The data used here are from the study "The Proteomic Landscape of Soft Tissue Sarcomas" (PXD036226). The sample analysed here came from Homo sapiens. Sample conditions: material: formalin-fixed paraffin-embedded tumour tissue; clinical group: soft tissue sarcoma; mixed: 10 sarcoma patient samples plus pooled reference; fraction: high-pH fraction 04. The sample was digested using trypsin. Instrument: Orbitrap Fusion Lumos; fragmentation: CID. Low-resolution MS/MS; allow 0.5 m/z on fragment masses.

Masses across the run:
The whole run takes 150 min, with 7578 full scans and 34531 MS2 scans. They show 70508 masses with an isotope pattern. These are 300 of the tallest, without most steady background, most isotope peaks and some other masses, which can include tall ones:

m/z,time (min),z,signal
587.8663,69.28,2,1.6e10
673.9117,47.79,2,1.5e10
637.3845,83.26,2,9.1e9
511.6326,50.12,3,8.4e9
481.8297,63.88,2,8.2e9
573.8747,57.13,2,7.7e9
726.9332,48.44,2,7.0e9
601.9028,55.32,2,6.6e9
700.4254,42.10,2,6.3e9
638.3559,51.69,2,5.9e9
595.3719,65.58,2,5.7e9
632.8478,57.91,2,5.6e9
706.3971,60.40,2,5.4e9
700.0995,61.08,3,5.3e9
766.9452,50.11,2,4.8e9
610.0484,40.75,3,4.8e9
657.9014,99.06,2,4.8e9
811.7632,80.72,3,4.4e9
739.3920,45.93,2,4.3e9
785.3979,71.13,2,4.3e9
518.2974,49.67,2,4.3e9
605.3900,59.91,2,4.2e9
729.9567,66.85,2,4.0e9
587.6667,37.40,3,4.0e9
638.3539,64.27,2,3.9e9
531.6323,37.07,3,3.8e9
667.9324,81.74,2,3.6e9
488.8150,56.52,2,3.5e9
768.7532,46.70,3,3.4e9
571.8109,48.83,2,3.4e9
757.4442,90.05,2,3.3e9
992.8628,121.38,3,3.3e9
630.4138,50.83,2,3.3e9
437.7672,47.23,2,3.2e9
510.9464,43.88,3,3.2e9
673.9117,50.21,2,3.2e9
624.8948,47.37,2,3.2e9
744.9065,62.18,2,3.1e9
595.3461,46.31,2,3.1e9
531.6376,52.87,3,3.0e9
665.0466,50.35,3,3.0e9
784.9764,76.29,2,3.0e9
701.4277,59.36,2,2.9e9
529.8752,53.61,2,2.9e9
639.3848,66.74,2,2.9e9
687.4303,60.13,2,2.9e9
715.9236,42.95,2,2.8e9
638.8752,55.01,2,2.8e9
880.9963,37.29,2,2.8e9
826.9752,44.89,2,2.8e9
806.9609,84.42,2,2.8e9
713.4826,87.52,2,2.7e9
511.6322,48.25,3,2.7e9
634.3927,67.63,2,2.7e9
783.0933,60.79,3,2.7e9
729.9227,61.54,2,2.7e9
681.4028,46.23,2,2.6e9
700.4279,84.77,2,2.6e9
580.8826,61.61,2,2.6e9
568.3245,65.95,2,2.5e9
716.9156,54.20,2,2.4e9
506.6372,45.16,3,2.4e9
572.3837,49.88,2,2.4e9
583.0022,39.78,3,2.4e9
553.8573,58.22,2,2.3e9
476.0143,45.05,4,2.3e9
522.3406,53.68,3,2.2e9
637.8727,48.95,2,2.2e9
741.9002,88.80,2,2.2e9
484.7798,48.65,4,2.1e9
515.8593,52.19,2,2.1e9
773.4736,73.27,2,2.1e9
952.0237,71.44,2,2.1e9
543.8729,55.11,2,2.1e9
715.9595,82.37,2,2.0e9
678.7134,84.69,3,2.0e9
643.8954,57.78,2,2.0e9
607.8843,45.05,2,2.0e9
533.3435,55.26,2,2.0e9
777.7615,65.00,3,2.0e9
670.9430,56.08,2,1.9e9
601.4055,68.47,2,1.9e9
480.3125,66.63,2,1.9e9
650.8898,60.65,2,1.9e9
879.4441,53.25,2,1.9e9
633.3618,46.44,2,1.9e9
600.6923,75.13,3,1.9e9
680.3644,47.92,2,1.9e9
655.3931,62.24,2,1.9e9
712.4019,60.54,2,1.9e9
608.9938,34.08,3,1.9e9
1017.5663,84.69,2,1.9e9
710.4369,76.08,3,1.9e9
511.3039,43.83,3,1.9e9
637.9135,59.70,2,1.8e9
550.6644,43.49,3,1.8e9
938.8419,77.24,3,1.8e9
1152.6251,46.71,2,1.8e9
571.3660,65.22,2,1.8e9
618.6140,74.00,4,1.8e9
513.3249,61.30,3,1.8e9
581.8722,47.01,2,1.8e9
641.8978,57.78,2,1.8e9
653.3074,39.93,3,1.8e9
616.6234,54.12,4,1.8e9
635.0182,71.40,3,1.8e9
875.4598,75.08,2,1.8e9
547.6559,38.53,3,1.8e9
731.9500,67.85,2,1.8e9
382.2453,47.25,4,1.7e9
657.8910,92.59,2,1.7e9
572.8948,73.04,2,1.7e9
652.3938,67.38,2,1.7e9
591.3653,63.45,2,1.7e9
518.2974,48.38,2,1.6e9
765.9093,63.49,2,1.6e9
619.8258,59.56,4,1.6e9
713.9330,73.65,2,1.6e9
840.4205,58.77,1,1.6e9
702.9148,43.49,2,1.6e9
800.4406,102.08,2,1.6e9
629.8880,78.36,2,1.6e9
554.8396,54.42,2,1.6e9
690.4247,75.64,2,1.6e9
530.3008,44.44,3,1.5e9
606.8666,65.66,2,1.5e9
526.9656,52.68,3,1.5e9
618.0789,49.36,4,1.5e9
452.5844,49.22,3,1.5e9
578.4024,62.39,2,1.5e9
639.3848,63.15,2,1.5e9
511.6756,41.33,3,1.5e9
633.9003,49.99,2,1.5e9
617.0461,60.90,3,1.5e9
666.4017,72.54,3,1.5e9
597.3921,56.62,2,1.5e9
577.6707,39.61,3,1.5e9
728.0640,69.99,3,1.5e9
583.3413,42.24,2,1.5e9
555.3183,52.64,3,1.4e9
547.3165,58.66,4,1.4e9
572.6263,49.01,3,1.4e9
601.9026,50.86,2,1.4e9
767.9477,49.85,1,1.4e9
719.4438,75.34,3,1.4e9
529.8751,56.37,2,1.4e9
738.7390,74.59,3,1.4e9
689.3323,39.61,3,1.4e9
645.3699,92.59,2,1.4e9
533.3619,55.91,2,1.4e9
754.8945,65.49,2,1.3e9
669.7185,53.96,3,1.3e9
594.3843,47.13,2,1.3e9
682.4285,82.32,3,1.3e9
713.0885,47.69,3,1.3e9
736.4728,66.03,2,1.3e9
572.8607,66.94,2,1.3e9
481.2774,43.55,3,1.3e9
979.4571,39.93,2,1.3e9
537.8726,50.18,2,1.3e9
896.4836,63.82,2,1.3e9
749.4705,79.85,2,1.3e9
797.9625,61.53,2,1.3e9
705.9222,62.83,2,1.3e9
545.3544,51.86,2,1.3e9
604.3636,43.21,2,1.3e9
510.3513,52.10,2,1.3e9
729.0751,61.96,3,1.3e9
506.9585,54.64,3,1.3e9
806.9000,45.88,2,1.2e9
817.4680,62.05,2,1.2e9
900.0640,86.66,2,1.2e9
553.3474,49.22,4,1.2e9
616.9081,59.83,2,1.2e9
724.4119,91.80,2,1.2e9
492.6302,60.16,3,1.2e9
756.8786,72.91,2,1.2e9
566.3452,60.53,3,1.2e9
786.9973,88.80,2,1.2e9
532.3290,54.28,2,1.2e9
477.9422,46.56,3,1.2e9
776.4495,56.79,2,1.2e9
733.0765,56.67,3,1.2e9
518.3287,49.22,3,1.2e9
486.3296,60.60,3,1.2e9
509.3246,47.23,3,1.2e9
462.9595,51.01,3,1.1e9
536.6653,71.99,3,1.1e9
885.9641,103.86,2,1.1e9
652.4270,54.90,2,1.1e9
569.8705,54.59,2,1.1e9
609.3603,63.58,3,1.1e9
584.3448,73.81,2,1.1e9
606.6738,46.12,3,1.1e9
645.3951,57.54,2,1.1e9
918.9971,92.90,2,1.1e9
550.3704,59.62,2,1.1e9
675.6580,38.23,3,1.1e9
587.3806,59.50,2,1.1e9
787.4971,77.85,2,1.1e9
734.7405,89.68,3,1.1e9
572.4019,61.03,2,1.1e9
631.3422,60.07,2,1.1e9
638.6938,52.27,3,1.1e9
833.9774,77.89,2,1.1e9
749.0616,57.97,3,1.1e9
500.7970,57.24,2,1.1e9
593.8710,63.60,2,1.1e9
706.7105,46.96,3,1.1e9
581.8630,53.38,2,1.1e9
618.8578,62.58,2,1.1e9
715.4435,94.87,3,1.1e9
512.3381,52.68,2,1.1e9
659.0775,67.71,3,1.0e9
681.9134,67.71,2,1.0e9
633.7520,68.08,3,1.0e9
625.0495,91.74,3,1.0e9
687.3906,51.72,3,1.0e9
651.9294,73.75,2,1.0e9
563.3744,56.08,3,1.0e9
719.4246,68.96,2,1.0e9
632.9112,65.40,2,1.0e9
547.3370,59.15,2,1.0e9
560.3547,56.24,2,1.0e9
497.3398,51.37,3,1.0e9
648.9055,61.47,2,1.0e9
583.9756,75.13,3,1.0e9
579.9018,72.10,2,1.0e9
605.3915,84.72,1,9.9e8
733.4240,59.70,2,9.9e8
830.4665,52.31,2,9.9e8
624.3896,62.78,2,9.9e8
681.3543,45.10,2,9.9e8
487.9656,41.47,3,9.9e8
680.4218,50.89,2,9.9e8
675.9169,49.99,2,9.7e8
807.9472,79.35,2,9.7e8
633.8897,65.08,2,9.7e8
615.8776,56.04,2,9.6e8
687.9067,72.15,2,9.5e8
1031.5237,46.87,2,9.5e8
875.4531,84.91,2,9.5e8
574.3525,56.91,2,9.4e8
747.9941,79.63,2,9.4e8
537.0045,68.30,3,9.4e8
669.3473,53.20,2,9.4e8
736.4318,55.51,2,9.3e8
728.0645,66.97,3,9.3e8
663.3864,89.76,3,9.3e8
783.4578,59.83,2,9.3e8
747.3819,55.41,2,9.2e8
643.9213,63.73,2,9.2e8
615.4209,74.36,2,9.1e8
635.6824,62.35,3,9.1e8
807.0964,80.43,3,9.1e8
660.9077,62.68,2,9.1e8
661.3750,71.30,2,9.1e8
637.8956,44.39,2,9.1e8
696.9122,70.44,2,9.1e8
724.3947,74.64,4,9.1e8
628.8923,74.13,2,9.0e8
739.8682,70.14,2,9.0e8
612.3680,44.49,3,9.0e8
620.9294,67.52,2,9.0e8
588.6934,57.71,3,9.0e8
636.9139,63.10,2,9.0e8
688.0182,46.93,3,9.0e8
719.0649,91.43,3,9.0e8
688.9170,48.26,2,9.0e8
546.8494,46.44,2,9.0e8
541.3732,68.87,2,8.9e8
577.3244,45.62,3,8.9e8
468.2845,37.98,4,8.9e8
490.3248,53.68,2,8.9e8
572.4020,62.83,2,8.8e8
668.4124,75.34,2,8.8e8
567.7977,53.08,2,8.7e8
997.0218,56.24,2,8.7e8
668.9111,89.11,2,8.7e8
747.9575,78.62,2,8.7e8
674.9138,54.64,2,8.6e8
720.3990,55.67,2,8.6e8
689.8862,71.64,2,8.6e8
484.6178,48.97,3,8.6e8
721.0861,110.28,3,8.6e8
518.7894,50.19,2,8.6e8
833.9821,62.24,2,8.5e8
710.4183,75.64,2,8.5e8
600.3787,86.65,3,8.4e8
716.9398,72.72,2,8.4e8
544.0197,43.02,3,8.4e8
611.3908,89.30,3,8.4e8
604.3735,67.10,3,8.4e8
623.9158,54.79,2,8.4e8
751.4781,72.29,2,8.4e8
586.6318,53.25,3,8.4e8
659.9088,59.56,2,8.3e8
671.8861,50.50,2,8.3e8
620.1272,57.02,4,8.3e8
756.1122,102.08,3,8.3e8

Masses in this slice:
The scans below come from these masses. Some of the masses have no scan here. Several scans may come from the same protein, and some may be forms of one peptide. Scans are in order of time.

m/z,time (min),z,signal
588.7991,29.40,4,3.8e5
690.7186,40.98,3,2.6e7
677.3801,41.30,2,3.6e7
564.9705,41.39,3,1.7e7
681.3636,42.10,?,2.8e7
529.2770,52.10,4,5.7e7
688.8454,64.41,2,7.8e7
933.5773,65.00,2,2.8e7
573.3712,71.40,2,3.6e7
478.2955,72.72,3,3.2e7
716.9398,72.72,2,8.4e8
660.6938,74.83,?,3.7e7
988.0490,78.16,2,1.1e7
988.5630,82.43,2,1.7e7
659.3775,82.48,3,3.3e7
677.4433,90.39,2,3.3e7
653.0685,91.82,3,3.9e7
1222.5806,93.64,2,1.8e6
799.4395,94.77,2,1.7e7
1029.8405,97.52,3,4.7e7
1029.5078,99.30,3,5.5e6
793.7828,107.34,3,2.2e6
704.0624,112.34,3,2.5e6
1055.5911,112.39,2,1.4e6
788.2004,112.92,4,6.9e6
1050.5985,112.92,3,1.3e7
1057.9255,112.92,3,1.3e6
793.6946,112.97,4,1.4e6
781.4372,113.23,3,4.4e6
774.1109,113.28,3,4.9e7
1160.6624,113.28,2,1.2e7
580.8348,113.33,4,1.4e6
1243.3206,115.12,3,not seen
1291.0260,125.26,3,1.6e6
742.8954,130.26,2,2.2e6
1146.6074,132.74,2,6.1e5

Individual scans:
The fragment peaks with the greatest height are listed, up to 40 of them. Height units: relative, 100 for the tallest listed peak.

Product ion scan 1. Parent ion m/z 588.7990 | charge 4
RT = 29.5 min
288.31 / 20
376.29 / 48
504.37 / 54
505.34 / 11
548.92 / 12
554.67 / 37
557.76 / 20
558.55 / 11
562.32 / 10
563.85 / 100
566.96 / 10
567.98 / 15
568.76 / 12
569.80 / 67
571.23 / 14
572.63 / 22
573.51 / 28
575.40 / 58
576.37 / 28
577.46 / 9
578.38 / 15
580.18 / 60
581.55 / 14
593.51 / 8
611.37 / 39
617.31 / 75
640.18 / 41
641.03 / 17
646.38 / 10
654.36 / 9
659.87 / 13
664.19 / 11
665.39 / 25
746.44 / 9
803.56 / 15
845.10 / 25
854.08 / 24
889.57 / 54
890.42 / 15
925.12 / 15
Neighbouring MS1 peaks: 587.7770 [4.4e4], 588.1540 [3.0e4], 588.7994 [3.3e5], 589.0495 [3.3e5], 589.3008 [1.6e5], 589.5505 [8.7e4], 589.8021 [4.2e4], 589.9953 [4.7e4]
Suggested sequence: [+229.1629]-ERN[+0.9840]TDQASM[+15.9949]PDNTAAQK[+229.1629] - toss-up; else [+229.1629]-ERNTDQ[+0.9840]ASM[+15.9949]PDNTAAQK[+229.1629] - long shot; else [+229.1629]-ER[+0.9840]NTDQASM[+15.9949]PDNTAAQK[+229.1629] - long shot
Positional isomers that this scan does not fully resolve.
Protein: Myosin-11 (MYH11, P35749) (or a close relative)
Marked peaks (first sequence):
* 288.31 = y3++
* 376.29 = y1
* 504.37 = y2
* 505.34 = y2 isotope
* 557.76 = b8-H2O++
* 566.96 = b8++
* 575.40 = y3
* 576.37 = y3 isotope
* 640.18 = b9++
* 646.38 = y4
* 654.36 = y10++
* 746.44 = b11++
* 803.56 = b12++
* 845.10 = b13-H2O++
* 854.08 = b13++
* 889.57 = b14++
* 925.12 = b15++

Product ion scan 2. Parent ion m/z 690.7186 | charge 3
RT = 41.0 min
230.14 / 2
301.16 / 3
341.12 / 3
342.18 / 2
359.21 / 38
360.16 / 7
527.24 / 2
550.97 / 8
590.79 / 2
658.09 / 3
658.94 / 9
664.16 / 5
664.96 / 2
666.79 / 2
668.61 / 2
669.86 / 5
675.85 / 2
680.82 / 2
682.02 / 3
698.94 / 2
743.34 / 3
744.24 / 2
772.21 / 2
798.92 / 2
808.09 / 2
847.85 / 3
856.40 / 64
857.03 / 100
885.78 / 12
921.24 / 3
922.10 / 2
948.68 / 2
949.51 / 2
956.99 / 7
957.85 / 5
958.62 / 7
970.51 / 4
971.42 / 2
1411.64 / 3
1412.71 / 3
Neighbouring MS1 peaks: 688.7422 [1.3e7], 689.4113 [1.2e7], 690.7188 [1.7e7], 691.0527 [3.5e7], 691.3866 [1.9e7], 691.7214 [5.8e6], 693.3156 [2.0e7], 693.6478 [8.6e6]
Suggested sequence: [+229.1629]-APESEK[+229.1629]PAQSLDPSR - near certain
Protein: Protein phosphatase 1 regulatory subunit 12C (PPP1R12C, Q9BZL4)
Marked peaks:
* 301.16 = b1
* 341.12 = y3-H2O
* 359.21 = y3
* 360.16 = y3 isotope
* 527.24 = b3
* 550.97 = b6++
* 698.94 = b9++
* 743.34 = b5
* 798.92 = b11++
* 856.40 = b12++
* 885.78 = y14++
* 970.51 = y9
* 971.42 = y9 isotope

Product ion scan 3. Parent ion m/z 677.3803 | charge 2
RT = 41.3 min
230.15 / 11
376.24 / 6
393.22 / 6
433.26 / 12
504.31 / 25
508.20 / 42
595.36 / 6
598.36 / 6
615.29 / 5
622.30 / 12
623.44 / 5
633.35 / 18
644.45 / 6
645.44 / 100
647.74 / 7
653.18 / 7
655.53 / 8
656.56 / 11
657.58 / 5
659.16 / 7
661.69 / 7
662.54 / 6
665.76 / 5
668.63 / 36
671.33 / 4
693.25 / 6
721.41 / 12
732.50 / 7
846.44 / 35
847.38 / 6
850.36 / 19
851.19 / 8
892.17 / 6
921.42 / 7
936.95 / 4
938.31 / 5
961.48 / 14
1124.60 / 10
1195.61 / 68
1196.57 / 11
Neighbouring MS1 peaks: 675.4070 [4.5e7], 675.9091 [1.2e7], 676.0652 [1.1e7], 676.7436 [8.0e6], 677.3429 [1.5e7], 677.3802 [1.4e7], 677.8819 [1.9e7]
Suggested sequence: [+229.1629]-YN[+0.9840]NVEAGK[+229.1629] - near certain
Protein: Hydroxymethylglutaryl-CoA synthase, mitochondrial (HMGCS2, P54868)
Marked peaks:
* 376.24 = y1
* 393.22 = b1
* 433.26 = y2
* 504.31 = y3
* 508.20 = b2
* 615.29 = y4-H2O
* 622.30 = b3
* 623.44 = b3 isotope
* 633.35 = y4
* 668.63 = p-H2O++
* 693.25 = a4
* 721.41 = b4
* 732.50 = y5
* 846.44 = y6
* 847.38 = y6 isotope
* 850.36 = b5
* 851.19 = b5 isotope
* 921.42 = b6
* 961.48 = y7

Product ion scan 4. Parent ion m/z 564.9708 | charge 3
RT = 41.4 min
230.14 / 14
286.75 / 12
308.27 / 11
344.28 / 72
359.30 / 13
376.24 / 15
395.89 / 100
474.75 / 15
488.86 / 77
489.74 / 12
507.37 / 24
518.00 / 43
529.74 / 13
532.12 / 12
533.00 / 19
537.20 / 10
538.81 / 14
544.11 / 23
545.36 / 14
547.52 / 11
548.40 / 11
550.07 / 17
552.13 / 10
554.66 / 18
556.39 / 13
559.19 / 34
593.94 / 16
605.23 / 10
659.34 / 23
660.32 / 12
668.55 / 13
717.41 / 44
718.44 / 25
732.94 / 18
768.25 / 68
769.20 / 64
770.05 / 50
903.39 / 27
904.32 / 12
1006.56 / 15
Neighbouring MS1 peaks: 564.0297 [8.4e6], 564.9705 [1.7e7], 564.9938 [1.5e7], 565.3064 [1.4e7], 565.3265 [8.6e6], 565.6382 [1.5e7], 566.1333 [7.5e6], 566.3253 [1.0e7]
Suggested sequence: [+229.1629]-ARDDC[+57.0215]EPLMK[+229.1629] - near certain
Protein: Secreted frizzled-related protein 4 (SFRP4, Q6FHJ7)
Marked peaks:
* 286.75 = b3++
* 344.28 = b4++
* 359.30 = y1-NH3 or y4++
* 376.24 = y1
* 488.86 = b6++
* 507.37 = y2
* 537.20 = b7++
* 559.19 = p-H2O+++
* 593.94 = b8++
* 659.34 = b9++ or a4
* 717.41 = y4
* 718.44 = y4 isotope
* 1006.56 = y6

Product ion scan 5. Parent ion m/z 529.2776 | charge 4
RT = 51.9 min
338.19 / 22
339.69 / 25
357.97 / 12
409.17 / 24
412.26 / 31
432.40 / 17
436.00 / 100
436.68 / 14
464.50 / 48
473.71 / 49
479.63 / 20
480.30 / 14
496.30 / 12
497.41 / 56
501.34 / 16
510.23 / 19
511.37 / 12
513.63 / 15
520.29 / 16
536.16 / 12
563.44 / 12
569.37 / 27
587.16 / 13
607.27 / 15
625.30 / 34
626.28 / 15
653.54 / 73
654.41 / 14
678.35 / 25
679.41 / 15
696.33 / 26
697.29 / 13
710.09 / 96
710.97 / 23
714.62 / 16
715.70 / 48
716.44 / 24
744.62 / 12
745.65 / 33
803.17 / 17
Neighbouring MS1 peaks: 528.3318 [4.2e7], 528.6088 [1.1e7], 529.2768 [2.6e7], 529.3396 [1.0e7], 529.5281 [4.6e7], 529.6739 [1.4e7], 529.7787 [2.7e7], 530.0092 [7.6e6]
Suggested sequence: [+229.1629]-HEMPPHIYAIADTAYR - near certain
Protein: Myosin-11 (MYH11, P35749)
Marked peaks:
* 338.19 = y2
* 409.17 = y3
* 412.26 = b8+++
* 436.00 = b9+++
* 464.50 = y12+++
* 473.71 = b10+++
* 496.30 = b2
* 497.41 = b11+++
* 510.23 = y4
* 607.27 = y5-H2O
* 625.30 = y5
* 626.28 = y5 isotope
* 653.54 = b9++
* 678.35 = y6-H2O
* 696.33 = y6
* 697.29 = y6 isotope
* 710.09 = b10++
* 744.62 = y13++
* 745.65 = b11++
* 803.17 = b12++

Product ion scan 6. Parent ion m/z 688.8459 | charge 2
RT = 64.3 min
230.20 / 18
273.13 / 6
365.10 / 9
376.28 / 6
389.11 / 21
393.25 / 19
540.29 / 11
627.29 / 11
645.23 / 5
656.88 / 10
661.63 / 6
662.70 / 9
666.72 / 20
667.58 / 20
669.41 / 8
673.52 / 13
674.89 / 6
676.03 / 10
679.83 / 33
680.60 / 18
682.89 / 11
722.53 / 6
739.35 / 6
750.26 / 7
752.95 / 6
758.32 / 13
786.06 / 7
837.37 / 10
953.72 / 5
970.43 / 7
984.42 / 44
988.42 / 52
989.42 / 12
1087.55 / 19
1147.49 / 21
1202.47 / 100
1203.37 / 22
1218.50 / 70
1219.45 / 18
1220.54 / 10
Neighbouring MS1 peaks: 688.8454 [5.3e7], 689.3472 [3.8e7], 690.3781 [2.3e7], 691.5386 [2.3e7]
Suggested sequence: [+229.1629]-YFSMTEVDR - near certain
Protein: Arginase-1 (ARG1, P05089)
Marked peaks:
* 273.13 = y2-NH3
* 365.10 = a1
* 389.11 = y3
* 393.25 = b1
* 540.29 = b2
* 627.29 = b3
* 679.83 = p-H2O++
* 750.26 = y6
* 758.32 = b4
* 837.37 = y7
* 970.43 = b6-H2O
* 984.42 = y8
* 988.42 = b6
* 989.42 = b6 isotope
* 1087.55 = b7
* 1202.47 = b8
* 1203.37 = b8 isotope

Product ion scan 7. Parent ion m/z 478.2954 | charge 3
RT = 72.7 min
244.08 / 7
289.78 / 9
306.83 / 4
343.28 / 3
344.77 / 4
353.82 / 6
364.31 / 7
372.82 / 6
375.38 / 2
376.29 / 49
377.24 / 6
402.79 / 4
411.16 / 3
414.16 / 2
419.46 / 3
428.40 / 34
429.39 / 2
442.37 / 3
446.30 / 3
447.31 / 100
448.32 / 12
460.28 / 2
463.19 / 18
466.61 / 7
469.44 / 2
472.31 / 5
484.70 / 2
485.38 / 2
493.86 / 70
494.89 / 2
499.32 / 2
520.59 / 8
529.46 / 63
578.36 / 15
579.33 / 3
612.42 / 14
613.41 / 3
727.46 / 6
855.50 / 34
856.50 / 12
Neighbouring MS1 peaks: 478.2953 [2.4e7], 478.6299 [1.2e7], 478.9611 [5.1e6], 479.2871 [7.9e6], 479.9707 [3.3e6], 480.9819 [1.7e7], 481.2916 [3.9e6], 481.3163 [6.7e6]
Suggested sequence: [+229.1629]-IVGLDQMAK[+229.1629] - near certain
Protein: Myosin-11 (MYH11, P35749)
Marked peaks:
* 289.78 = y3++
* 306.83 = b4++
* 343.28 = b1
* 353.82 = y4++
* 364.31 = b5++
* 376.29 = y1
* 377.24 = y1 isotope
* 411.16 = y5++
* 428.40 = b6++
* 442.37 = b2
* 447.31 = y2
* 448.32 = y2 isotope
* 493.86 = b7++
* 499.32 = b3
* 520.59 = b8-H2O++
* 529.46 = b8++
* 578.36 = y3
* 579.33 = y3 isotope
* 612.42 = b4
* 613.41 = b4 isotope
* 727.46 = b5
* 855.50 = b6
* 856.50 = b6 isotope

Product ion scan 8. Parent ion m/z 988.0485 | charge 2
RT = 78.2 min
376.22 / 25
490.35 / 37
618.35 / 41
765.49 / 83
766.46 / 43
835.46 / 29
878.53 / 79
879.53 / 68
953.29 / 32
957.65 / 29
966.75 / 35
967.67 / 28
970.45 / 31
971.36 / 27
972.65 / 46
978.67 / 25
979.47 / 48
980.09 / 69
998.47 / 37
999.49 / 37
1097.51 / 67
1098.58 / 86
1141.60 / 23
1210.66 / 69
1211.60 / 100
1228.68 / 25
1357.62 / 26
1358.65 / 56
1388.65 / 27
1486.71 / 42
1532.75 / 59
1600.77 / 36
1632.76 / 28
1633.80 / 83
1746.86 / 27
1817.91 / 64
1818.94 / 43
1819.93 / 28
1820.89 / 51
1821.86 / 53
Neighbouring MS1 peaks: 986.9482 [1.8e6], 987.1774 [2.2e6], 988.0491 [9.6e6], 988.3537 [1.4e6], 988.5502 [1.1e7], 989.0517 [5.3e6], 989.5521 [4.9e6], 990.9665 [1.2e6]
Suggested sequence: [+229.1629]-LTGSC[+57.0215]SYVLFQNK[+229.1629] - near certain
Protein: von Willebrand factor (VWF, P04275)
Marked peaks:
* 376.22 = y1
* 490.35 = y2
* 618.35 = y3
* 765.49 = y4
* 766.46 = y4 isotope
* 835.46 = b6
* 878.53 = y5
* 979.47 = p-H2O++
* 998.47 = b7
* 1097.51 = b8
* 1210.66 = b9
* 1357.62 = b10
* 1632.76 = y12

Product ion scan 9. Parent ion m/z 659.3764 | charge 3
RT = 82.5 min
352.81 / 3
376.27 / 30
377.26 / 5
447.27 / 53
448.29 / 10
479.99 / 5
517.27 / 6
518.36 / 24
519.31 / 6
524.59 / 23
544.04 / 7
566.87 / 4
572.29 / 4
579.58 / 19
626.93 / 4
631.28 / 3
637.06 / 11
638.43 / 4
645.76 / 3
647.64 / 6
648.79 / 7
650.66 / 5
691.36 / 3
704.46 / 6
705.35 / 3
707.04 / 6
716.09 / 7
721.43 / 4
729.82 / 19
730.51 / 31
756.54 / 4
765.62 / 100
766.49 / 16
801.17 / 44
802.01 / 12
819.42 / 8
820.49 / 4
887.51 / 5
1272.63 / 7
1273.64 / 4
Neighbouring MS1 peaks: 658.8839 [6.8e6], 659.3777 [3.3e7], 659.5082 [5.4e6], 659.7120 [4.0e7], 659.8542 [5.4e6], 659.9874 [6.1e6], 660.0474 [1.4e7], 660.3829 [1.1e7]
Suggested sequence: [+229.1629]-FINSPVAQADWAAK[+229.1629] - near certain
Protein: Myosin-11 (MYH11, P35749)
Marked peaks:
* 352.81 = y4++
* 376.27 = y1
* 377.26 = b1
* 447.27 = y2
* 448.29 = y2 isotope
* 479.99 = b7++
* 518.36 = y3
* 519.31 = y3 isotope
* 544.04 = b8++
* 579.58 = b9++
* 637.06 = b10++
* 691.36 = b4
* 704.46 = y4
* 705.35 = y4 isotope
* 729.82 = b11++
* 756.54 = b12-H2O++
* 765.62 = b12++
* 801.17 = b13++
* 819.42 = y5
* 820.49 = y5 isotope
* 887.51 = b6
* 1272.63 = b10
* 1273.64 = b10 isotope

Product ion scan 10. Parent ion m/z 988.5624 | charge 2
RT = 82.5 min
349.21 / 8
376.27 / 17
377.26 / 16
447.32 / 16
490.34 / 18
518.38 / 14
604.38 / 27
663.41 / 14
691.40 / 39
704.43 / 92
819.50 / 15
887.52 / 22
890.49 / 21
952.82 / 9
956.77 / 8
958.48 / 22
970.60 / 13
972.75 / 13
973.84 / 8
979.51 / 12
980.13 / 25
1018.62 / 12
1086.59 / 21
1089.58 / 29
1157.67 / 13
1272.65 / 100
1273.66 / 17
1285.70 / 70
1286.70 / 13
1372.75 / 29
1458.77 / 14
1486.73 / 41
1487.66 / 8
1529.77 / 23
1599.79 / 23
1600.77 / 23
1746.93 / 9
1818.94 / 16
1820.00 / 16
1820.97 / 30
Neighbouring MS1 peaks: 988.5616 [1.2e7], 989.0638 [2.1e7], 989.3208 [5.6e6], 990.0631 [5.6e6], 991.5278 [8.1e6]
The same neutral mass as scan 9, at another charge and at about the same time. Recurring here: that scan's b4, b6, b10, y1, y2, y3, y4 and y5.
Suggested sequence: [+229.1629]-FINSPVAQADWAAK[+229.1629] - near certain
Protein: Myosin-11 (MYH11, P35749)
Marked peaks:
* 349.21 = a1
* 376.27 = y1
* 377.26 = b1
* 447.32 = y2
* 490.34 = b2
* 518.38 = y3
* 604.38 = b3
* 663.41 = a4
* 691.40 = b4
* 704.43 = y4
* 819.50 = y5
* 887.52 = b6
* 890.49 = y6
* 958.48 = b7
* 979.51 = p-H2O++
* 1018.62 = y7
* 1086.59 = b8
* 1089.58 = y8
* 1157.67 = b9
* 1272.65 = b10
* 1273.66 = b10 isotope
* 1285.70 = y10
* 1286.70 = y10 isotope
* 1372.75 = y11
* 1458.77 = b11
* 1486.73 = y12
* 1487.66 = y12 isotope
* 1529.77 = b12
* 1599.79 = y13

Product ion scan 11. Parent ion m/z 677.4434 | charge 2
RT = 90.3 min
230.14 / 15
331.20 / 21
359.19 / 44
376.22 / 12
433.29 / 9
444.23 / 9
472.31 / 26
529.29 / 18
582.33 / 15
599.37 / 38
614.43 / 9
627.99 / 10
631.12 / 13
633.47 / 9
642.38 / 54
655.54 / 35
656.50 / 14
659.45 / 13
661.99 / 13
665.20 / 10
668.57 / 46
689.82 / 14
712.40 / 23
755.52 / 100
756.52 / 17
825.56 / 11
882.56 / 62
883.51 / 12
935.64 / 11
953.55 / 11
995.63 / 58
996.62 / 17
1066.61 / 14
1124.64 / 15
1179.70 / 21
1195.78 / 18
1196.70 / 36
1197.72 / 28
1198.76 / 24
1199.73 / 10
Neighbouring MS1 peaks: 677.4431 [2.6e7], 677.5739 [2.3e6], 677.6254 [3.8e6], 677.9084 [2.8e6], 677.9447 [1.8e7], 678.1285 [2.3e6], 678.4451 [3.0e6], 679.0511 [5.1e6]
Suggested sequence: [+229.1629]-ELGIIPTIIR - near certain
Protein: Probable aminopeptidase NPEPL1 (NPEPL1, Q8NDH3)
Marked peaks:
* 331.20 = a1
* 359.19 = b1
* 444.23 = a2
* 472.31 = b2
* 529.29 = b3
* 582.33 = y5-NH3
* 599.37 = y5
* 614.43 = a4
* 642.38 = b4
* 668.57 = p-H2O++
* 712.40 = y6
* 755.52 = b5
* 756.52 = b5 isotope
* 825.56 = y7
* 882.56 = y8
* 883.51 = y8 isotope
* 935.64 = b7-H2O
* 953.55 = b7
* 995.63 = y9
* 996.62 = y9 isotope
* 1066.61 = b8
* 1179.70 = b9

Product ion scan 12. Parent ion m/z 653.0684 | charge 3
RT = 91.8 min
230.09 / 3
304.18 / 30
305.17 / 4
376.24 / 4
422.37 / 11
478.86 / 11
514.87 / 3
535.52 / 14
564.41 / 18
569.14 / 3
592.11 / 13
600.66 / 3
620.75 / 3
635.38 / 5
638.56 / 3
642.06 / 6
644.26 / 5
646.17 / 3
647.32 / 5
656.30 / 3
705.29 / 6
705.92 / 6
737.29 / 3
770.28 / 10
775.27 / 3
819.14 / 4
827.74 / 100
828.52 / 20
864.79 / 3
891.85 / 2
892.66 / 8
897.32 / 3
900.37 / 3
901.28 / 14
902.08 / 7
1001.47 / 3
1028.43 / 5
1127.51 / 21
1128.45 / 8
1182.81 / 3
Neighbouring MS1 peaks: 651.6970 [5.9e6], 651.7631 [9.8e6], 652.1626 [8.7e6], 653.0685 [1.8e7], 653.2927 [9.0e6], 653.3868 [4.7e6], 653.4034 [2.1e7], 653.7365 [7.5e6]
Suggested sequence: [+229.1629]-LK[+229.1629]E[+14.0157]ILLQVEDER - very likely
Protein: Myosin-11 (MYH11, P35749)
Marked peaks:
* 304.18 = y2
* 422.37 = b3++
* 478.86 = b4++
* 535.52 = b5++
* 592.11 = b6++
* 770.28 = b9++
* 775.27 = y6
* 827.74 = b10++
* 1001.47 = y8
* 1182.81 = b6

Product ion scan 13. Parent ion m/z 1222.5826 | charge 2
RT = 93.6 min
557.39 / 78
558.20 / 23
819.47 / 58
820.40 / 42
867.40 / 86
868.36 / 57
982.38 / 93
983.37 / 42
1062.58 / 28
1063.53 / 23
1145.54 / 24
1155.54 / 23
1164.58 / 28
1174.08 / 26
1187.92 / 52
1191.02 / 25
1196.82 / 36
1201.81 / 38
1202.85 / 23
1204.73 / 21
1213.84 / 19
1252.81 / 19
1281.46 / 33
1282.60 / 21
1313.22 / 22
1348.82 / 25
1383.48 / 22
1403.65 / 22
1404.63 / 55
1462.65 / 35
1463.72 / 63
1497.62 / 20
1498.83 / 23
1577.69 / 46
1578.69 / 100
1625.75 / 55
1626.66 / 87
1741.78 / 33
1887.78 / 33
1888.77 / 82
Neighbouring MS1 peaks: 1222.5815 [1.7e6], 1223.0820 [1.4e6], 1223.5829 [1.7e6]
Suggested sequence: [+229.1629]-VIDFDENTALDDAEEESFR - very likely
Protein: Reticulocalbin-2 (RCN2, Q14257)
Marked peaks:
* 557.39 = b3
* 558.20 = b3 isotope
* 819.47 = b5
* 867.40 = y7
* 868.36 = y7 isotope
* 982.38 = y8
* 983.37 = y8 isotope
* 1062.58 = b7
* 1063.53 = b7 isotope
* 1145.54 = b8-H2O
* 1213.84 = p-H2O++
* 1281.46 = y11
* 1282.60 = y11 isotope
* 1462.65 = b11
* 1577.69 = b12
* 1625.75 = y14
* 1887.78 = y16
* 1888.77 = b15-H2O

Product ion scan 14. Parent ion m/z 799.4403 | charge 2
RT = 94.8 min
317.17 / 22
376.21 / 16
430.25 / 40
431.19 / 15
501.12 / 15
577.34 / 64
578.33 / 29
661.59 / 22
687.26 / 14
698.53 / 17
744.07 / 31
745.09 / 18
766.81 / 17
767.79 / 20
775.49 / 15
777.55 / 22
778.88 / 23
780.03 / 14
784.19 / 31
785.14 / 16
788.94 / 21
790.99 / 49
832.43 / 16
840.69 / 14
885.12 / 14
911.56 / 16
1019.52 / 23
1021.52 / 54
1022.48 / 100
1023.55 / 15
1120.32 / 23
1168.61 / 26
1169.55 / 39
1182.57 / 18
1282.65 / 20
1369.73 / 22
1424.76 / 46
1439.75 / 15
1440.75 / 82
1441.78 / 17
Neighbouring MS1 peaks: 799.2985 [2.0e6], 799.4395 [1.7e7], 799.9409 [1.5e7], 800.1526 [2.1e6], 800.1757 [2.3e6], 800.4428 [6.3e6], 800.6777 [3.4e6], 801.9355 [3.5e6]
Suggested sequence: [+229.1629]-SLFPGTWYLER - toss-up
Protein: Hydroxymethylglutaryl-CoA synthase, mitochondrial (HMGCS2, P54868), if the peptide is right
Marked peaks:
* 317.17 = b1
* 430.25 = b2
* 431.19 = b2 isotope
* 577.34 = b3
* 578.33 = b3 isotope
* 832.43 = b6
* 1021.52 = y8
* 1168.61 = y9

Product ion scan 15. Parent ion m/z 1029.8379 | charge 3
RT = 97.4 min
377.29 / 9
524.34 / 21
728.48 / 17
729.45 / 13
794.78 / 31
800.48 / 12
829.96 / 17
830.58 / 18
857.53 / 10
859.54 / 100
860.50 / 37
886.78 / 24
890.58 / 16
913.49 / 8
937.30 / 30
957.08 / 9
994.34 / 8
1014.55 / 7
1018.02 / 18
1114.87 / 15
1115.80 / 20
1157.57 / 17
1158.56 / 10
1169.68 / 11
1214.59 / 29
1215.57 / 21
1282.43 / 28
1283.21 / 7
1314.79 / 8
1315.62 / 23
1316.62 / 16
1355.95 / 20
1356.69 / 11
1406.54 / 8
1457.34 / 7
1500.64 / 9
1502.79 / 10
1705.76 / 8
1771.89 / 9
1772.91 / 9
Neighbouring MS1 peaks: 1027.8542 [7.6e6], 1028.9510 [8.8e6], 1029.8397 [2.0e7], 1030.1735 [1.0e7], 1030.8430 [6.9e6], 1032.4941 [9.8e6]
Suggested sequence: [+229.1629]-MGPSSAVPGDSMQLAITGGNEEGFFTTR with an M+1 precursor - long shot; else [+229.1629]-MGPSSAVPGDSMQLAITGGN[+0.9840]EEGFFTTR - long shot; else [+229.1629]-MGPSSAVPGDSMQ[+0.9840]LAITGGNEEGFFTTR - long shot
Protein: Isoform C of Fibulin-1 (FBLN1, P23142-4), if the peptide is right
Marked peaks (first sequence):
* 377.29 = y3
* 524.34 = y4
* 728.48 = y6
* 794.78 = b14++
* 829.96 = b15++
* 857.53 = y7
* 859.54 = b7
* 860.50 = b7 isotope
* 886.78 = b16++
* 937.30 = b17++
* 994.34 = b19++
* 1114.87 = y21++
* 1115.80 = b21++
* 1157.57 = y10
* 1158.56 = y10 isotope
* 1214.59 = y11
* 1282.43 = b24++
* 1315.62 = y12
* 1316.62 = y12 isotope
* 1355.95 = b25++
* 1406.54 = b26++
* 1771.89 = b16
* 1772.91 = b16 isotope

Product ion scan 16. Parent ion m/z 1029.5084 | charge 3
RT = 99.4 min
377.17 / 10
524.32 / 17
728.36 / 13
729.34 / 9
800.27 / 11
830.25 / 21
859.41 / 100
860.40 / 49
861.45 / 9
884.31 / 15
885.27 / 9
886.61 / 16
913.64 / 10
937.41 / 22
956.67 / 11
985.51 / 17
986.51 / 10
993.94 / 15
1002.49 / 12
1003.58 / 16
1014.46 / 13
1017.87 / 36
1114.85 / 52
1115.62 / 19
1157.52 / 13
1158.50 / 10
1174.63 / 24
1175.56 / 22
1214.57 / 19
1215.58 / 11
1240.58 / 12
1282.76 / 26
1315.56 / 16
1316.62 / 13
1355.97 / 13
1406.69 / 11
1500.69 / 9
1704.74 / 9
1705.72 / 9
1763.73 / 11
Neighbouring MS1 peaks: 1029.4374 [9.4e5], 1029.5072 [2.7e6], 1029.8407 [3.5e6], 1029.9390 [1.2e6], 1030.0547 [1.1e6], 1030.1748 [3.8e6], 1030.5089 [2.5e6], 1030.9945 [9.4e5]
Suggested sequence: [+229.1629]-MGPSSAVPGDSMQLAITGGNEEGFFTTR - very likely
Protein: Isoform C of Fibulin-1 (FBLN1, P23142-4)
Marked peaks:
* 377.17 = y3
* 524.32 = y4
* 728.36 = y6
* 830.25 = b15++
* 859.41 = b7
* 860.40 = b7 isotope
* 886.61 = b16++
* 937.41 = b17++
* 956.67 = b18-H2O++ or b8
* 993.94 = b19++
* 1114.85 = y21++
* 1157.52 = y10
* 1158.50 = y10 isotope
* 1214.57 = y11
* 1315.56 = y12
* 1316.62 = y12 isotope
* 1355.97 = b25++

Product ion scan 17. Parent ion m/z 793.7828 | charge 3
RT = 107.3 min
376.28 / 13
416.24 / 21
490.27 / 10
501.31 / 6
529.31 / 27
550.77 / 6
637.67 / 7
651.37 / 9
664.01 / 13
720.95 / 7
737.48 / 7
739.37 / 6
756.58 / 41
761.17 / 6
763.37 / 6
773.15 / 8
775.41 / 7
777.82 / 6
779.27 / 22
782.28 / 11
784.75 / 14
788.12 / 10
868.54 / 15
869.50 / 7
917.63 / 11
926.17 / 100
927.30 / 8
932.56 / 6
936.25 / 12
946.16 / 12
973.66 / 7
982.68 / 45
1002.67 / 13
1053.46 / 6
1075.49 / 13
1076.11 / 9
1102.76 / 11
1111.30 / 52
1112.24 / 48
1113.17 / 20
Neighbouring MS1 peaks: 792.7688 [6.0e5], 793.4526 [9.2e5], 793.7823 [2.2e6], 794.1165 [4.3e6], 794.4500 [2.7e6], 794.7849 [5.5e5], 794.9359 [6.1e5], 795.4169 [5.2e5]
Suggested sequence: [+229.1629]-WLPLEANPEVTNQFLK[+229.1629] + a sodium ion in place of a proton (+21.982 Da) (site open) - very likely
Protein: Ubiquitin carboxyl-terminal hydrolase isozyme L3 (UCHL3, P15374)
Marked peaks:
* 376.28 = y1
* 416.24 = b1
* 490.27 = y6++
* 501.31 = a2
* 529.31 = b2
* 651.37 = b9++
* 664.01 = y9++
* 720.95 = y10++
* 739.37 = b4
* 756.58 = y11++
* 788.12 = p-H2O+++
* 868.54 = b5
* 869.50 = b5 isotope
* 926.17 = y14++
* 946.16 = b14++
* 973.66 = y15-H2O++
* 982.68 = y15++
* 1002.67 = b15++
* 1053.46 = b7

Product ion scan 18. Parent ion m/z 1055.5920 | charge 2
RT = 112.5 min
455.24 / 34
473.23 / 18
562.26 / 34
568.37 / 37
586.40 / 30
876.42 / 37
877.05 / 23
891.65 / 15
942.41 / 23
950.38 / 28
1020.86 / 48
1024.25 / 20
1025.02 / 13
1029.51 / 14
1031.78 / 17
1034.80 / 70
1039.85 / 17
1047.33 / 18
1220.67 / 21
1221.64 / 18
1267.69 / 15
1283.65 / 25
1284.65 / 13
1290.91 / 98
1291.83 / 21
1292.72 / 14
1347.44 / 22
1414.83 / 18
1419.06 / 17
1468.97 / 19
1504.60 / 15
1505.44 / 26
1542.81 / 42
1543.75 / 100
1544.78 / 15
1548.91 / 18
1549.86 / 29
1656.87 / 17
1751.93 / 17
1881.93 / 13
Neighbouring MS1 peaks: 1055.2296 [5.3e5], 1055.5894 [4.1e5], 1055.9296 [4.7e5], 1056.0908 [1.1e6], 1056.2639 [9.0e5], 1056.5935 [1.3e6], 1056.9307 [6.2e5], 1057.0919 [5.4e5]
Suggested sequence: [+229.1629]-PGALPLLSELAAADNC[+57.0215]LR - very likely
Protein: Leucine-rich repeat-containing protein 47 (LRRC47, Q8N1G4)
Marked peaks:
* 455.24 = b3
* 562.26 = y4
* 568.37 = b4
* 891.65 = b7
* 1047.33 = p-NH3++
* 1220.67 = b10
* 1221.64 = b10 isotope
* 1542.81 = y14
* 1548.91 = b14

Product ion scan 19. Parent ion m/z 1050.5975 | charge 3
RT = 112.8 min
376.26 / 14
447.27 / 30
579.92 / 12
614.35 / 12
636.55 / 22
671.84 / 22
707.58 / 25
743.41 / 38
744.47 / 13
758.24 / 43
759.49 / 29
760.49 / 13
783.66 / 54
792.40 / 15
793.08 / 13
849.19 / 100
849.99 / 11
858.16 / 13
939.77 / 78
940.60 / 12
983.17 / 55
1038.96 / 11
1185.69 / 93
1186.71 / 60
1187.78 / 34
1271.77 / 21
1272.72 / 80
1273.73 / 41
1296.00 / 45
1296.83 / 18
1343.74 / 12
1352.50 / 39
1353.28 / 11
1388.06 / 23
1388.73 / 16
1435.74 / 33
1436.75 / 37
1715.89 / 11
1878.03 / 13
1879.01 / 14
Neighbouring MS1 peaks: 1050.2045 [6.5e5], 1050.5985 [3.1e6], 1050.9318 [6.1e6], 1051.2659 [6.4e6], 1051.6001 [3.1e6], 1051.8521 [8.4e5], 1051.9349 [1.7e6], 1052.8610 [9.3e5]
Suggested sequence: [+229.1629]-VSVVEPGNFIAATSLYSPESIQAIAK[+229.1629] - very likely
Protein: D-beta-hydroxybutyrate dehydrogenase, mitochondrial (BDH1, Q02338)
Marked peaks:
* 376.26 = y1
* 447.27 = y2
* 579.92 = b9++
* 614.35 = b4
* 636.55 = b10++
* 671.84 = b11++
* 707.58 = b12++
* 743.41 = b5
* 744.47 = b5 isotope
* 758.24 = b13++
* 759.49 = y5
* 760.49 = y5 isotope
* 792.40 = b14-H2O++
* 849.19 = b15-H2O++
* 858.16 = b15++
* 939.77 = b16++ or y16++
* 983.17 = b17++
* 1185.69 = y9
* 1186.71 = y9 isotope
* 1271.77 = b10
* 1272.72 = y10
* 1273.73 = y10 isotope
* 1296.00 = b23++
* 1352.50 = b24++
* 1388.06 = b25++
* 1435.74 = y11
* 1436.75 = y11 isotope
* 1878.03 = b16

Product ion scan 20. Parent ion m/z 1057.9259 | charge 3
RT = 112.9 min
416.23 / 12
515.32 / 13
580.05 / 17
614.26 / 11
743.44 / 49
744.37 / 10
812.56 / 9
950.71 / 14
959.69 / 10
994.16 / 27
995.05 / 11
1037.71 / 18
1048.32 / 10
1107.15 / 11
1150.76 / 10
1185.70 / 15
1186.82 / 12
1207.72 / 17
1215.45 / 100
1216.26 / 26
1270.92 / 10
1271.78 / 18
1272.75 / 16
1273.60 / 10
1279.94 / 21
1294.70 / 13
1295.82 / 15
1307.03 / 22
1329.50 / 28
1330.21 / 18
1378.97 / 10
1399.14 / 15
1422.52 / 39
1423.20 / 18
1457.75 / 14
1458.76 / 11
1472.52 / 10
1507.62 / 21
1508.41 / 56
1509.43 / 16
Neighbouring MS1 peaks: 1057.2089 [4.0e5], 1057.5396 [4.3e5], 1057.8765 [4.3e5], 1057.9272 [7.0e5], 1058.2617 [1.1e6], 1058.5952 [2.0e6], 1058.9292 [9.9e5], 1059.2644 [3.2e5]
Suggested sequence: [+229.1629]-VSVVEPGNFIAATSLYSPESIQAIAK[+229.1629] with a sodium ion in place of a proton (+21.982 Da) (unlocalised) - toss-up
Protein: D-beta-hydroxybutyrate dehydrogenase, mitochondrial (BDH1, Q02338), if the peptide is right
Marked peaks:
* 416.23 = b2
* 515.32 = b3
* 580.05 = b9++
* 743.44 = b5
* 744.37 = b5 isotope
* 959.69 = y7
* 1107.15 = b19++
* 1150.76 = b20++
* 1207.72 = y9
* 1215.45 = y21++
* 1271.78 = b10
* 1272.75 = b10 isotope
* 1279.94 = y22++
* 1294.70 = y10
* 1307.03 = b23++
* 1329.50 = y23++
* 1378.97 = y24++
* 1399.14 = b25++
* 1422.52 = y25++
* 1457.75 = y11
* 1458.76 = y11 isotope

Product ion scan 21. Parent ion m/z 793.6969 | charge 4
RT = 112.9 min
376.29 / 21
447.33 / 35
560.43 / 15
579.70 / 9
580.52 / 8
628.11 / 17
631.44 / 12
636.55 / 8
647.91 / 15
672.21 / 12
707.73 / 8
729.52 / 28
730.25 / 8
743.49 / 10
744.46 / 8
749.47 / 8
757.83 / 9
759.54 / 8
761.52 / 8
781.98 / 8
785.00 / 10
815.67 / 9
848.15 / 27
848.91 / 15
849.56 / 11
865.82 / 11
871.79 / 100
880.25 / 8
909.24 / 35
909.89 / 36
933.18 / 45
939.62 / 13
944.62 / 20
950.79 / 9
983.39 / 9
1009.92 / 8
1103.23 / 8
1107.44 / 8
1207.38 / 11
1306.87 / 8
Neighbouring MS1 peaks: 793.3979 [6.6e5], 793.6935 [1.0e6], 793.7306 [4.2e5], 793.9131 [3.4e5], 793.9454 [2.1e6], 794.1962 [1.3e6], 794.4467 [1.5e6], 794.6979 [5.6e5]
Suggested sequence: [+229.1629]-VSVVEPGNFIAATSLYSPESIQAIAK[+229.1629] + a sodium ion in place of a proton (+21.982 Da) (site open) - toss-up
Protein: D-beta-hydroxybutyrate dehydrogenase, mitochondrial (BDH1, Q02338), if the peptide is right
Marked peaks:
* 376.29 = y1
* 447.33 = y2
* 560.43 = y3
* 631.44 = y4
* 636.55 = b10++
* 647.91 = y10++
* 729.52 = y11++
* 743.49 = b5
* 757.83 = b13++
* 759.54 = y5
* 880.25 = y14++
* 939.62 = b16++
* 983.39 = b17++
* 1107.44 = b19++
* 1207.38 = b21++
* 1306.87 = b23++

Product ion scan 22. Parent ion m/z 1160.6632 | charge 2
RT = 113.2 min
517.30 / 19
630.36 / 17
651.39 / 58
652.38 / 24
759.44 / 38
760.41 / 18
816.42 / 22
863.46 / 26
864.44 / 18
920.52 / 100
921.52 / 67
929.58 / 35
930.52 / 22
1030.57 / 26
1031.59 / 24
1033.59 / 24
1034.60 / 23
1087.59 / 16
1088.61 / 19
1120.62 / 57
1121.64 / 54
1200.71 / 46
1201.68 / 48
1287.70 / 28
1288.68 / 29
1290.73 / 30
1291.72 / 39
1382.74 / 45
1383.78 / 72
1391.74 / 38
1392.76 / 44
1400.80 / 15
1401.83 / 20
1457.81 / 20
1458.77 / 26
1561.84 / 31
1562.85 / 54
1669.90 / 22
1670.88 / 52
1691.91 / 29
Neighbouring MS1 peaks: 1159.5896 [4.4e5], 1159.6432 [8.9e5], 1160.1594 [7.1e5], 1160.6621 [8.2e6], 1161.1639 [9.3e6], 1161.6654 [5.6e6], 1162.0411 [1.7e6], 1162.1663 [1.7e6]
Suggested sequence: [+229.1629]-TWIEGLTGLSIGPDFQK[+229.1629] - near certain
Protein: Calponin-2 (CNN2, Q99439)
Marked peaks:
* 517.30 = b2
* 630.36 = b3
* 651.39 = y3
* 652.38 = y3 isotope
* 759.44 = b4
* 760.41 = b4 isotope
* 816.42 = b5
* 863.46 = y5
* 864.44 = y5 isotope
* 920.52 = y6
* 921.52 = y6 isotope
* 929.58 = b6
* 930.52 = b6 isotope
* 1030.57 = b7
* 1033.59 = y7
* 1087.59 = b8
* 1120.62 = y8
* 1200.71 = b9
* 1287.70 = b10
* 1290.73 = y10
* 1382.74 = b11-H2O
* 1391.74 = y11
* 1400.80 = b11
* 1457.81 = b12
* 1561.84 = y13
* 1669.90 = b14

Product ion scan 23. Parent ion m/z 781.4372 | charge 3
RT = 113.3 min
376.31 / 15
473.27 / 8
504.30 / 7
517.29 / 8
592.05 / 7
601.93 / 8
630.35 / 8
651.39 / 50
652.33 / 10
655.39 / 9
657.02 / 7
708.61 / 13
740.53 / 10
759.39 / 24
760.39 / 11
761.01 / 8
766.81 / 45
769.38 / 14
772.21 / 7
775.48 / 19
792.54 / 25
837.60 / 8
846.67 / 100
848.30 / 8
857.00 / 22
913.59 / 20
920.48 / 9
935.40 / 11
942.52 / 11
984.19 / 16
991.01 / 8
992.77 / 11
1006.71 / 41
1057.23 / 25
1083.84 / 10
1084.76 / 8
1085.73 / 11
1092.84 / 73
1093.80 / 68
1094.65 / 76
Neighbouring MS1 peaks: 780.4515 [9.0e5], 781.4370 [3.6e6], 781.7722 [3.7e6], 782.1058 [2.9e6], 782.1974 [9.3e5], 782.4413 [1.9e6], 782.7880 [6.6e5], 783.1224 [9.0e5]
Against scan 22, this peptide measures about 21.98 Da heavier. The peaks in common include scan 22's b2, b3, b4 and y3. Shifted by that mass: scan 22's y6 to 942.52.
Suggested sequence: [+229.1629]-TWIEGLTGLSIGPDFQK[+229.1629] + a sodium ion in place of a proton (+21.982 Da) (site open) - very likely
Protein: Calponin-2 (CNN2, Q99439)
Marked peaks:
* 376.31 = y1
* 504.30 = y2
* 517.29 = b2
* 592.05 = b9-H2O++
* 630.35 = b3
* 651.39 = y3
* 652.33 = y3 isotope
* 657.02 = y10++
* 759.39 = b4
* 760.39 = b4 isotope
* 775.48 = p-H2O+++
* 792.54 = y13++
* 837.60 = b14-H2O++
* 846.67 = b14++
* 857.00 = y14++
* 913.59 = y15++
* 942.52 = y6
* 984.19 = b16++
* 1006.71 = y16++

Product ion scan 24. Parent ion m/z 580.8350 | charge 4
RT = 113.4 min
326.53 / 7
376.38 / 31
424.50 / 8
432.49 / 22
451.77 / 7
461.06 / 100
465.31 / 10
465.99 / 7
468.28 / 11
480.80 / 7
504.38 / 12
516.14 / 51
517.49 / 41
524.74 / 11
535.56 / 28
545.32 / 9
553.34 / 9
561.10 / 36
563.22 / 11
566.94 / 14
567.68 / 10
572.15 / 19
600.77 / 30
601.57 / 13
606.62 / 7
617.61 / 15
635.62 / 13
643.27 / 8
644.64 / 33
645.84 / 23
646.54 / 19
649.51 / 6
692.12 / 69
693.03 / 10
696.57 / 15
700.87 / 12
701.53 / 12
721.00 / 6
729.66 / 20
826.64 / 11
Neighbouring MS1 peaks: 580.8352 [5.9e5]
Suggested sequence: [+229.1629]-TWIEGLTGLSIGPDFQK[+229.1629] - near certain
Protein: Calponin-2 (CNN2, Q99439)
Marked peaks:
* 326.53 = y3++
* 376.38 = y1
* 432.49 = y5++
* 461.06 = y6++
* 504.38 = y2
* 517.49 = b2 or y7++
* 535.56 = b8-H2O++
* 561.10 = y8++
* 600.77 = b9++
* 617.61 = y9++
* 635.62 = b10-H2O++
* 644.64 = b10++
* 692.12 = b11-H2O++
* 696.57 = y11++
* 700.87 = b11++
* 729.66 = b12++
* 826.64 = b14-H2O++

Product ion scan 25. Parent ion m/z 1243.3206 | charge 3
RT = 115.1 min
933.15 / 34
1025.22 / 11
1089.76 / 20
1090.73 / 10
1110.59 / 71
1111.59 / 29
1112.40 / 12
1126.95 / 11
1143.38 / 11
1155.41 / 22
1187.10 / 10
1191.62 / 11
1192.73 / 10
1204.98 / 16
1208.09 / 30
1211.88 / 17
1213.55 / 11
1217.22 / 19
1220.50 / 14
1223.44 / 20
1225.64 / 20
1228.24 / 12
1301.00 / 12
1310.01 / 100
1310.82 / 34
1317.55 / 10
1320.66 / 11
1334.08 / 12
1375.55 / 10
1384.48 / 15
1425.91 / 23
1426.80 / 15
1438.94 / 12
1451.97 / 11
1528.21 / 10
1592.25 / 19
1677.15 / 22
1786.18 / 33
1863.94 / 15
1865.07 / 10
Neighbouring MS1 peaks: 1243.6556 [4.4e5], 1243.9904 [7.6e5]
Suggested sequence: [+229.1629]-FFEEVNDPAK[+229.1629]NDALEMVEETTWQGLK[+229.1629] - near certain
Protein: Very long-chain specific acyl-CoA dehydrogenase, mitochondrial (ACADVL, P49748)
Marked peaks:
* 1025.22 = b14++
* 1089.76 = b15++
* 1110.59 = b7
* 1111.59 = b7 isotope
* 1155.41 = b16++
* 1191.62 = y8
* 1192.73 = y8 isotope
* 1204.98 = b17++
* 1225.64 = y17++
* 1310.01 = y19++
* 1320.66 = y9
* 1334.08 = b19++
* 1384.48 = b20++
* 1425.91 = b21-H2O++
* 1528.21 = b22++
* 1592.25 = b23++
* 1677.15 = b25++
* 1863.94 = y14

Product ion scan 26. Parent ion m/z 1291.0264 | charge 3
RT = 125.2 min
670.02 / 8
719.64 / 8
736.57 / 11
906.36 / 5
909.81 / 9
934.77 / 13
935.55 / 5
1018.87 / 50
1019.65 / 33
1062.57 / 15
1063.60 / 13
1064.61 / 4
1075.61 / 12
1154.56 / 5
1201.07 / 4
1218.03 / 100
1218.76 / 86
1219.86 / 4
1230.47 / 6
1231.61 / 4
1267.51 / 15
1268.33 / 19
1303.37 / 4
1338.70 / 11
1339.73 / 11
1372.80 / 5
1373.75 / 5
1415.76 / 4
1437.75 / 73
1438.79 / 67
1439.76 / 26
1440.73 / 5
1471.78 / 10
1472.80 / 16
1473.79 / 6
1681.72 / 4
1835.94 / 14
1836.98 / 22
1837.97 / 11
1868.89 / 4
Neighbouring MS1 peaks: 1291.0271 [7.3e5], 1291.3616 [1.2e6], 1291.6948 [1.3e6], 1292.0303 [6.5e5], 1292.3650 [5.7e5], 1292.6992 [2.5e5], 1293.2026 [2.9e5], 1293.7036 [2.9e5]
Suggested sequence: [+229.1629]-NLNYDTFGLAVPSTLPAGPEIGPSPAPPYGLFVGGR - very likely
Protein: Aldehyde dehydrogenase family 16 member A1 (ALDH16A1, Q8IZ83)
Marked peaks:
* 670.02 = b10++
* 736.57 = y15++
* 934.77 = y19++
* 1018.87 = y21++
* 1062.57 = y10
* 1063.60 = y10 isotope
* 1154.56 = b8
* 1218.03 = y25++
* 1267.51 = y26++ or b9
* 1338.70 = b10
* 1339.73 = b10 isotope
* 1437.75 = b11
* 1438.79 = b11 isotope
* 1471.78 = y15
* 1835.94 = b15

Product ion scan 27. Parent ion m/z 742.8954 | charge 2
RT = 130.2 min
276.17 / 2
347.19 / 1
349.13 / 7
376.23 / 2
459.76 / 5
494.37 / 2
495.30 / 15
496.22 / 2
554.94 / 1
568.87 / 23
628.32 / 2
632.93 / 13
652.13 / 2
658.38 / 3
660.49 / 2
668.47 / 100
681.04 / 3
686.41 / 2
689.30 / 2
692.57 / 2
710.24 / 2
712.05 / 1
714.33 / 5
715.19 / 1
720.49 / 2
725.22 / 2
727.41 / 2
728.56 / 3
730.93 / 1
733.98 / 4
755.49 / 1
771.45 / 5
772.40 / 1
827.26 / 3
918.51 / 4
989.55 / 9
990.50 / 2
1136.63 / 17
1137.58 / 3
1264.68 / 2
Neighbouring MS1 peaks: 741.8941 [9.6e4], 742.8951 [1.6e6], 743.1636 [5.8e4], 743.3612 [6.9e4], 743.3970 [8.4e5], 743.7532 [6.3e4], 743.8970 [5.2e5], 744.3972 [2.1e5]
Suggested sequence: [+229.1629]-ITDVIM[+15.9949]AFQAM - near certain
Protein: Myosin-11 (MYH11, P35749)
Marked peaks:
* 349.13 = y3
* 496.22 = y4
* 658.38 = b4
* 714.33 = y6
* 715.19 = y6 isotope
* 733.98 = p-H2O++
* 771.45 = b5
* 772.40 = b5 isotope
* 827.26 = y7
* 918.51 = b6
* 989.55 = b7
* 990.50 = b7 isotope
* 1136.63 = b8
* 1137.58 = b8 isotope
* 1264.68 = b9

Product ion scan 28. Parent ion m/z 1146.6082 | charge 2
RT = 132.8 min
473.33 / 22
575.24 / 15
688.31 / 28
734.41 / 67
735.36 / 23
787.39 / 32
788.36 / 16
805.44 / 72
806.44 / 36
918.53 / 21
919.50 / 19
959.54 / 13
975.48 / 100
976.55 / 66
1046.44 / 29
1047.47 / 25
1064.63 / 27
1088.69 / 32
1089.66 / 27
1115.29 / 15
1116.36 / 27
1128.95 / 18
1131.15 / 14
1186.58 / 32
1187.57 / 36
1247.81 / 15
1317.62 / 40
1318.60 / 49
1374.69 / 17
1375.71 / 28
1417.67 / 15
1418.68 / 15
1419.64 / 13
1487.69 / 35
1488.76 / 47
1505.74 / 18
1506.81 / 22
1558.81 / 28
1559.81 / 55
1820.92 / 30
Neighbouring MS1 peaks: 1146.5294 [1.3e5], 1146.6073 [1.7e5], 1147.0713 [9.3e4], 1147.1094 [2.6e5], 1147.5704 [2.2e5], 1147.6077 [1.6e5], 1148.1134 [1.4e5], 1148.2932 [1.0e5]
Suggested sequence: no confident match

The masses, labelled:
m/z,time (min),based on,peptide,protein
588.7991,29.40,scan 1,[+229.1629]-ERN[+0.9840]TDQASM[+15.9949]PDNTAAQK[+229.1629] (site uncertain),MYH11 (or a close relative)
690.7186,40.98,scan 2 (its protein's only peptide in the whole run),[+229.1629]-APESEK[+229.1629]PAQSLDPSR,PPP1R12C (rests on one peptide)
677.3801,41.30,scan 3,[+229.1629]-YN[+0.9840]NVEAGK[+229.1629],HMGCS2
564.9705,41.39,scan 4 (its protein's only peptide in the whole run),[+229.1629]-ARDDC[+57.0215]EPLMK[+229.1629],SFRP4 (rests on one peptide)
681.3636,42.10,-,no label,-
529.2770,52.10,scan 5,[+229.1629]-HEMPPHIYAIADTAYR,MYH11
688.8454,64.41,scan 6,[+229.1629]-YFSMTEVDR,ARG1
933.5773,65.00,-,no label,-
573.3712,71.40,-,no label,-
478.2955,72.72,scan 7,[+229.1629]-IVGLDQMAK[+229.1629],MYH11
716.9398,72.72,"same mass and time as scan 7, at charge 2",[+229.1629]-IVGLDQMAK[+229.1629],MYH11
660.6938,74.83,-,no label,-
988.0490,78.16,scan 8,[+229.1629]-LTGSC[+57.0215]SYVLFQNK[+229.1629],VWF
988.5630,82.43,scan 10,[+229.1629]-FINSPVAQADWAAK[+229.1629],MYH11
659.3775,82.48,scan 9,[+229.1629]-FINSPVAQADWAAK[+229.1629],MYH11
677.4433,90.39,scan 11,[+229.1629]-ELGIIPTIIR,NPEPL1
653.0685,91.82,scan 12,[+229.1629]-LK[+229.1629]E[+14.0157]ILLQVEDER,MYH11
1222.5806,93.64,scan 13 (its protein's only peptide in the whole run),[+229.1629]-VIDFDENTALDDAEEESFR,RCN2 (rests on one peptide)
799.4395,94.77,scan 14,[+229.1629]-SLFPGTWYLER (only a guess),"HMGCS2, if the peptide is right"
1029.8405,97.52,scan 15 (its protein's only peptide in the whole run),[+229.1629]-MGPSSAVPGDSMQLAITGGNEEGFFTTR with an M+1 precursor (only a guess),"FBLN1, if the peptide is right (rests on one peptide)"
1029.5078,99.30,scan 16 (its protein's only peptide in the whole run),[+229.1629]-MGPSSAVPGDSMQLAITGGNEEGFFTTR,FBLN1 (rests on one peptide)
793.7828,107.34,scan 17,"[+229.1629]-WLPLEANPEVTNQFLK[+229.1629], carrying a sodium ion in place of a proton (+21.982 Da) at an undetermined site",UCHL3
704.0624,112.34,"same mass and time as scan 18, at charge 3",[+229.1629]-PGALPLLSELAAADNC[+57.0215]LR,LRRC47
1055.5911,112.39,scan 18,[+229.1629]-PGALPLLSELAAADNC[+57.0215]LR,LRRC47
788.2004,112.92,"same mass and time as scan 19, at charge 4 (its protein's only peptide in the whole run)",[+229.1629]-VSVVEPGNFIAATSLYSPESIQAIAK[+229.1629],BDH1 (rests on one peptide)
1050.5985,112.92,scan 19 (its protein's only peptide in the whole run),[+229.1629]-VSVVEPGNFIAATSLYSPESIQAIAK[+229.1629],BDH1 (rests on one peptide)
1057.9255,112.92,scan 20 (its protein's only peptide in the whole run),"[+229.1629]-VSVVEPGNFIAATSLYSPESIQAIAK[+229.1629] and a sodium ion in place of a proton (+21.982 Da), position not fixed by the fragments (only a guess)","BDH1, if the peptide is right (rests on one peptide)"
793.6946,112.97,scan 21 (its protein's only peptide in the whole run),"[+229.1629]-VSVVEPGNFIAATSLYSPESIQAIAK[+229.1629] and a sodium ion in place of a proton (+21.982 Da), position not fixed by the fragments (only a guess)","BDH1, if the peptide is right (rests on one peptide)"
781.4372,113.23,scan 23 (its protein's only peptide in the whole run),[+229.1629]-TWIEGLTGLSIGPDFQK[+229.1629] with a sodium ion in place of a proton (+21.982 Da); the site is not settled,CNN2 (rests on one peptide)
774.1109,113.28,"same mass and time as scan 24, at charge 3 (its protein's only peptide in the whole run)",[+229.1629]-TWIEGLTGLSIGPDFQK[+229.1629],CNN2 (rests on one peptide)
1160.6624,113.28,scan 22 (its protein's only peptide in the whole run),[+229.1629]-TWIEGLTGLSIGPDFQK[+229.1629],CNN2 (rests on one peptide)
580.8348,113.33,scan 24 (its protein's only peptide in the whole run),[+229.1629]-TWIEGLTGLSIGPDFQK[+229.1629],CNN2 (rests on one peptide)
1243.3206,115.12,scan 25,[+229.1629]-FFEEVNDPAK[+229.1629]NDALEMVEETTWQGLK[+229.1629],ACADVL
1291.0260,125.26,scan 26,[+229.1629]-NLNYDTFGLAVPSTLPAGPEIGPSPAPPYGLFVGGR,ALDH16A1
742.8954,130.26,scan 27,[+229.1629]-ITDVIM[+15.9949]AFQAM,MYH11
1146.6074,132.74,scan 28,no label,-

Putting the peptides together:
- Scans 1, 5, 7, 9, 10, 12 and 27: 6 peptides of Myosin-11 (MYH11, P35749). These scans cover residues 20-33, 148-163, 364-380, 625-633, 786-796 and 1851-1862 of its 1972 residues. 1 of the peptides could also come from a close relative.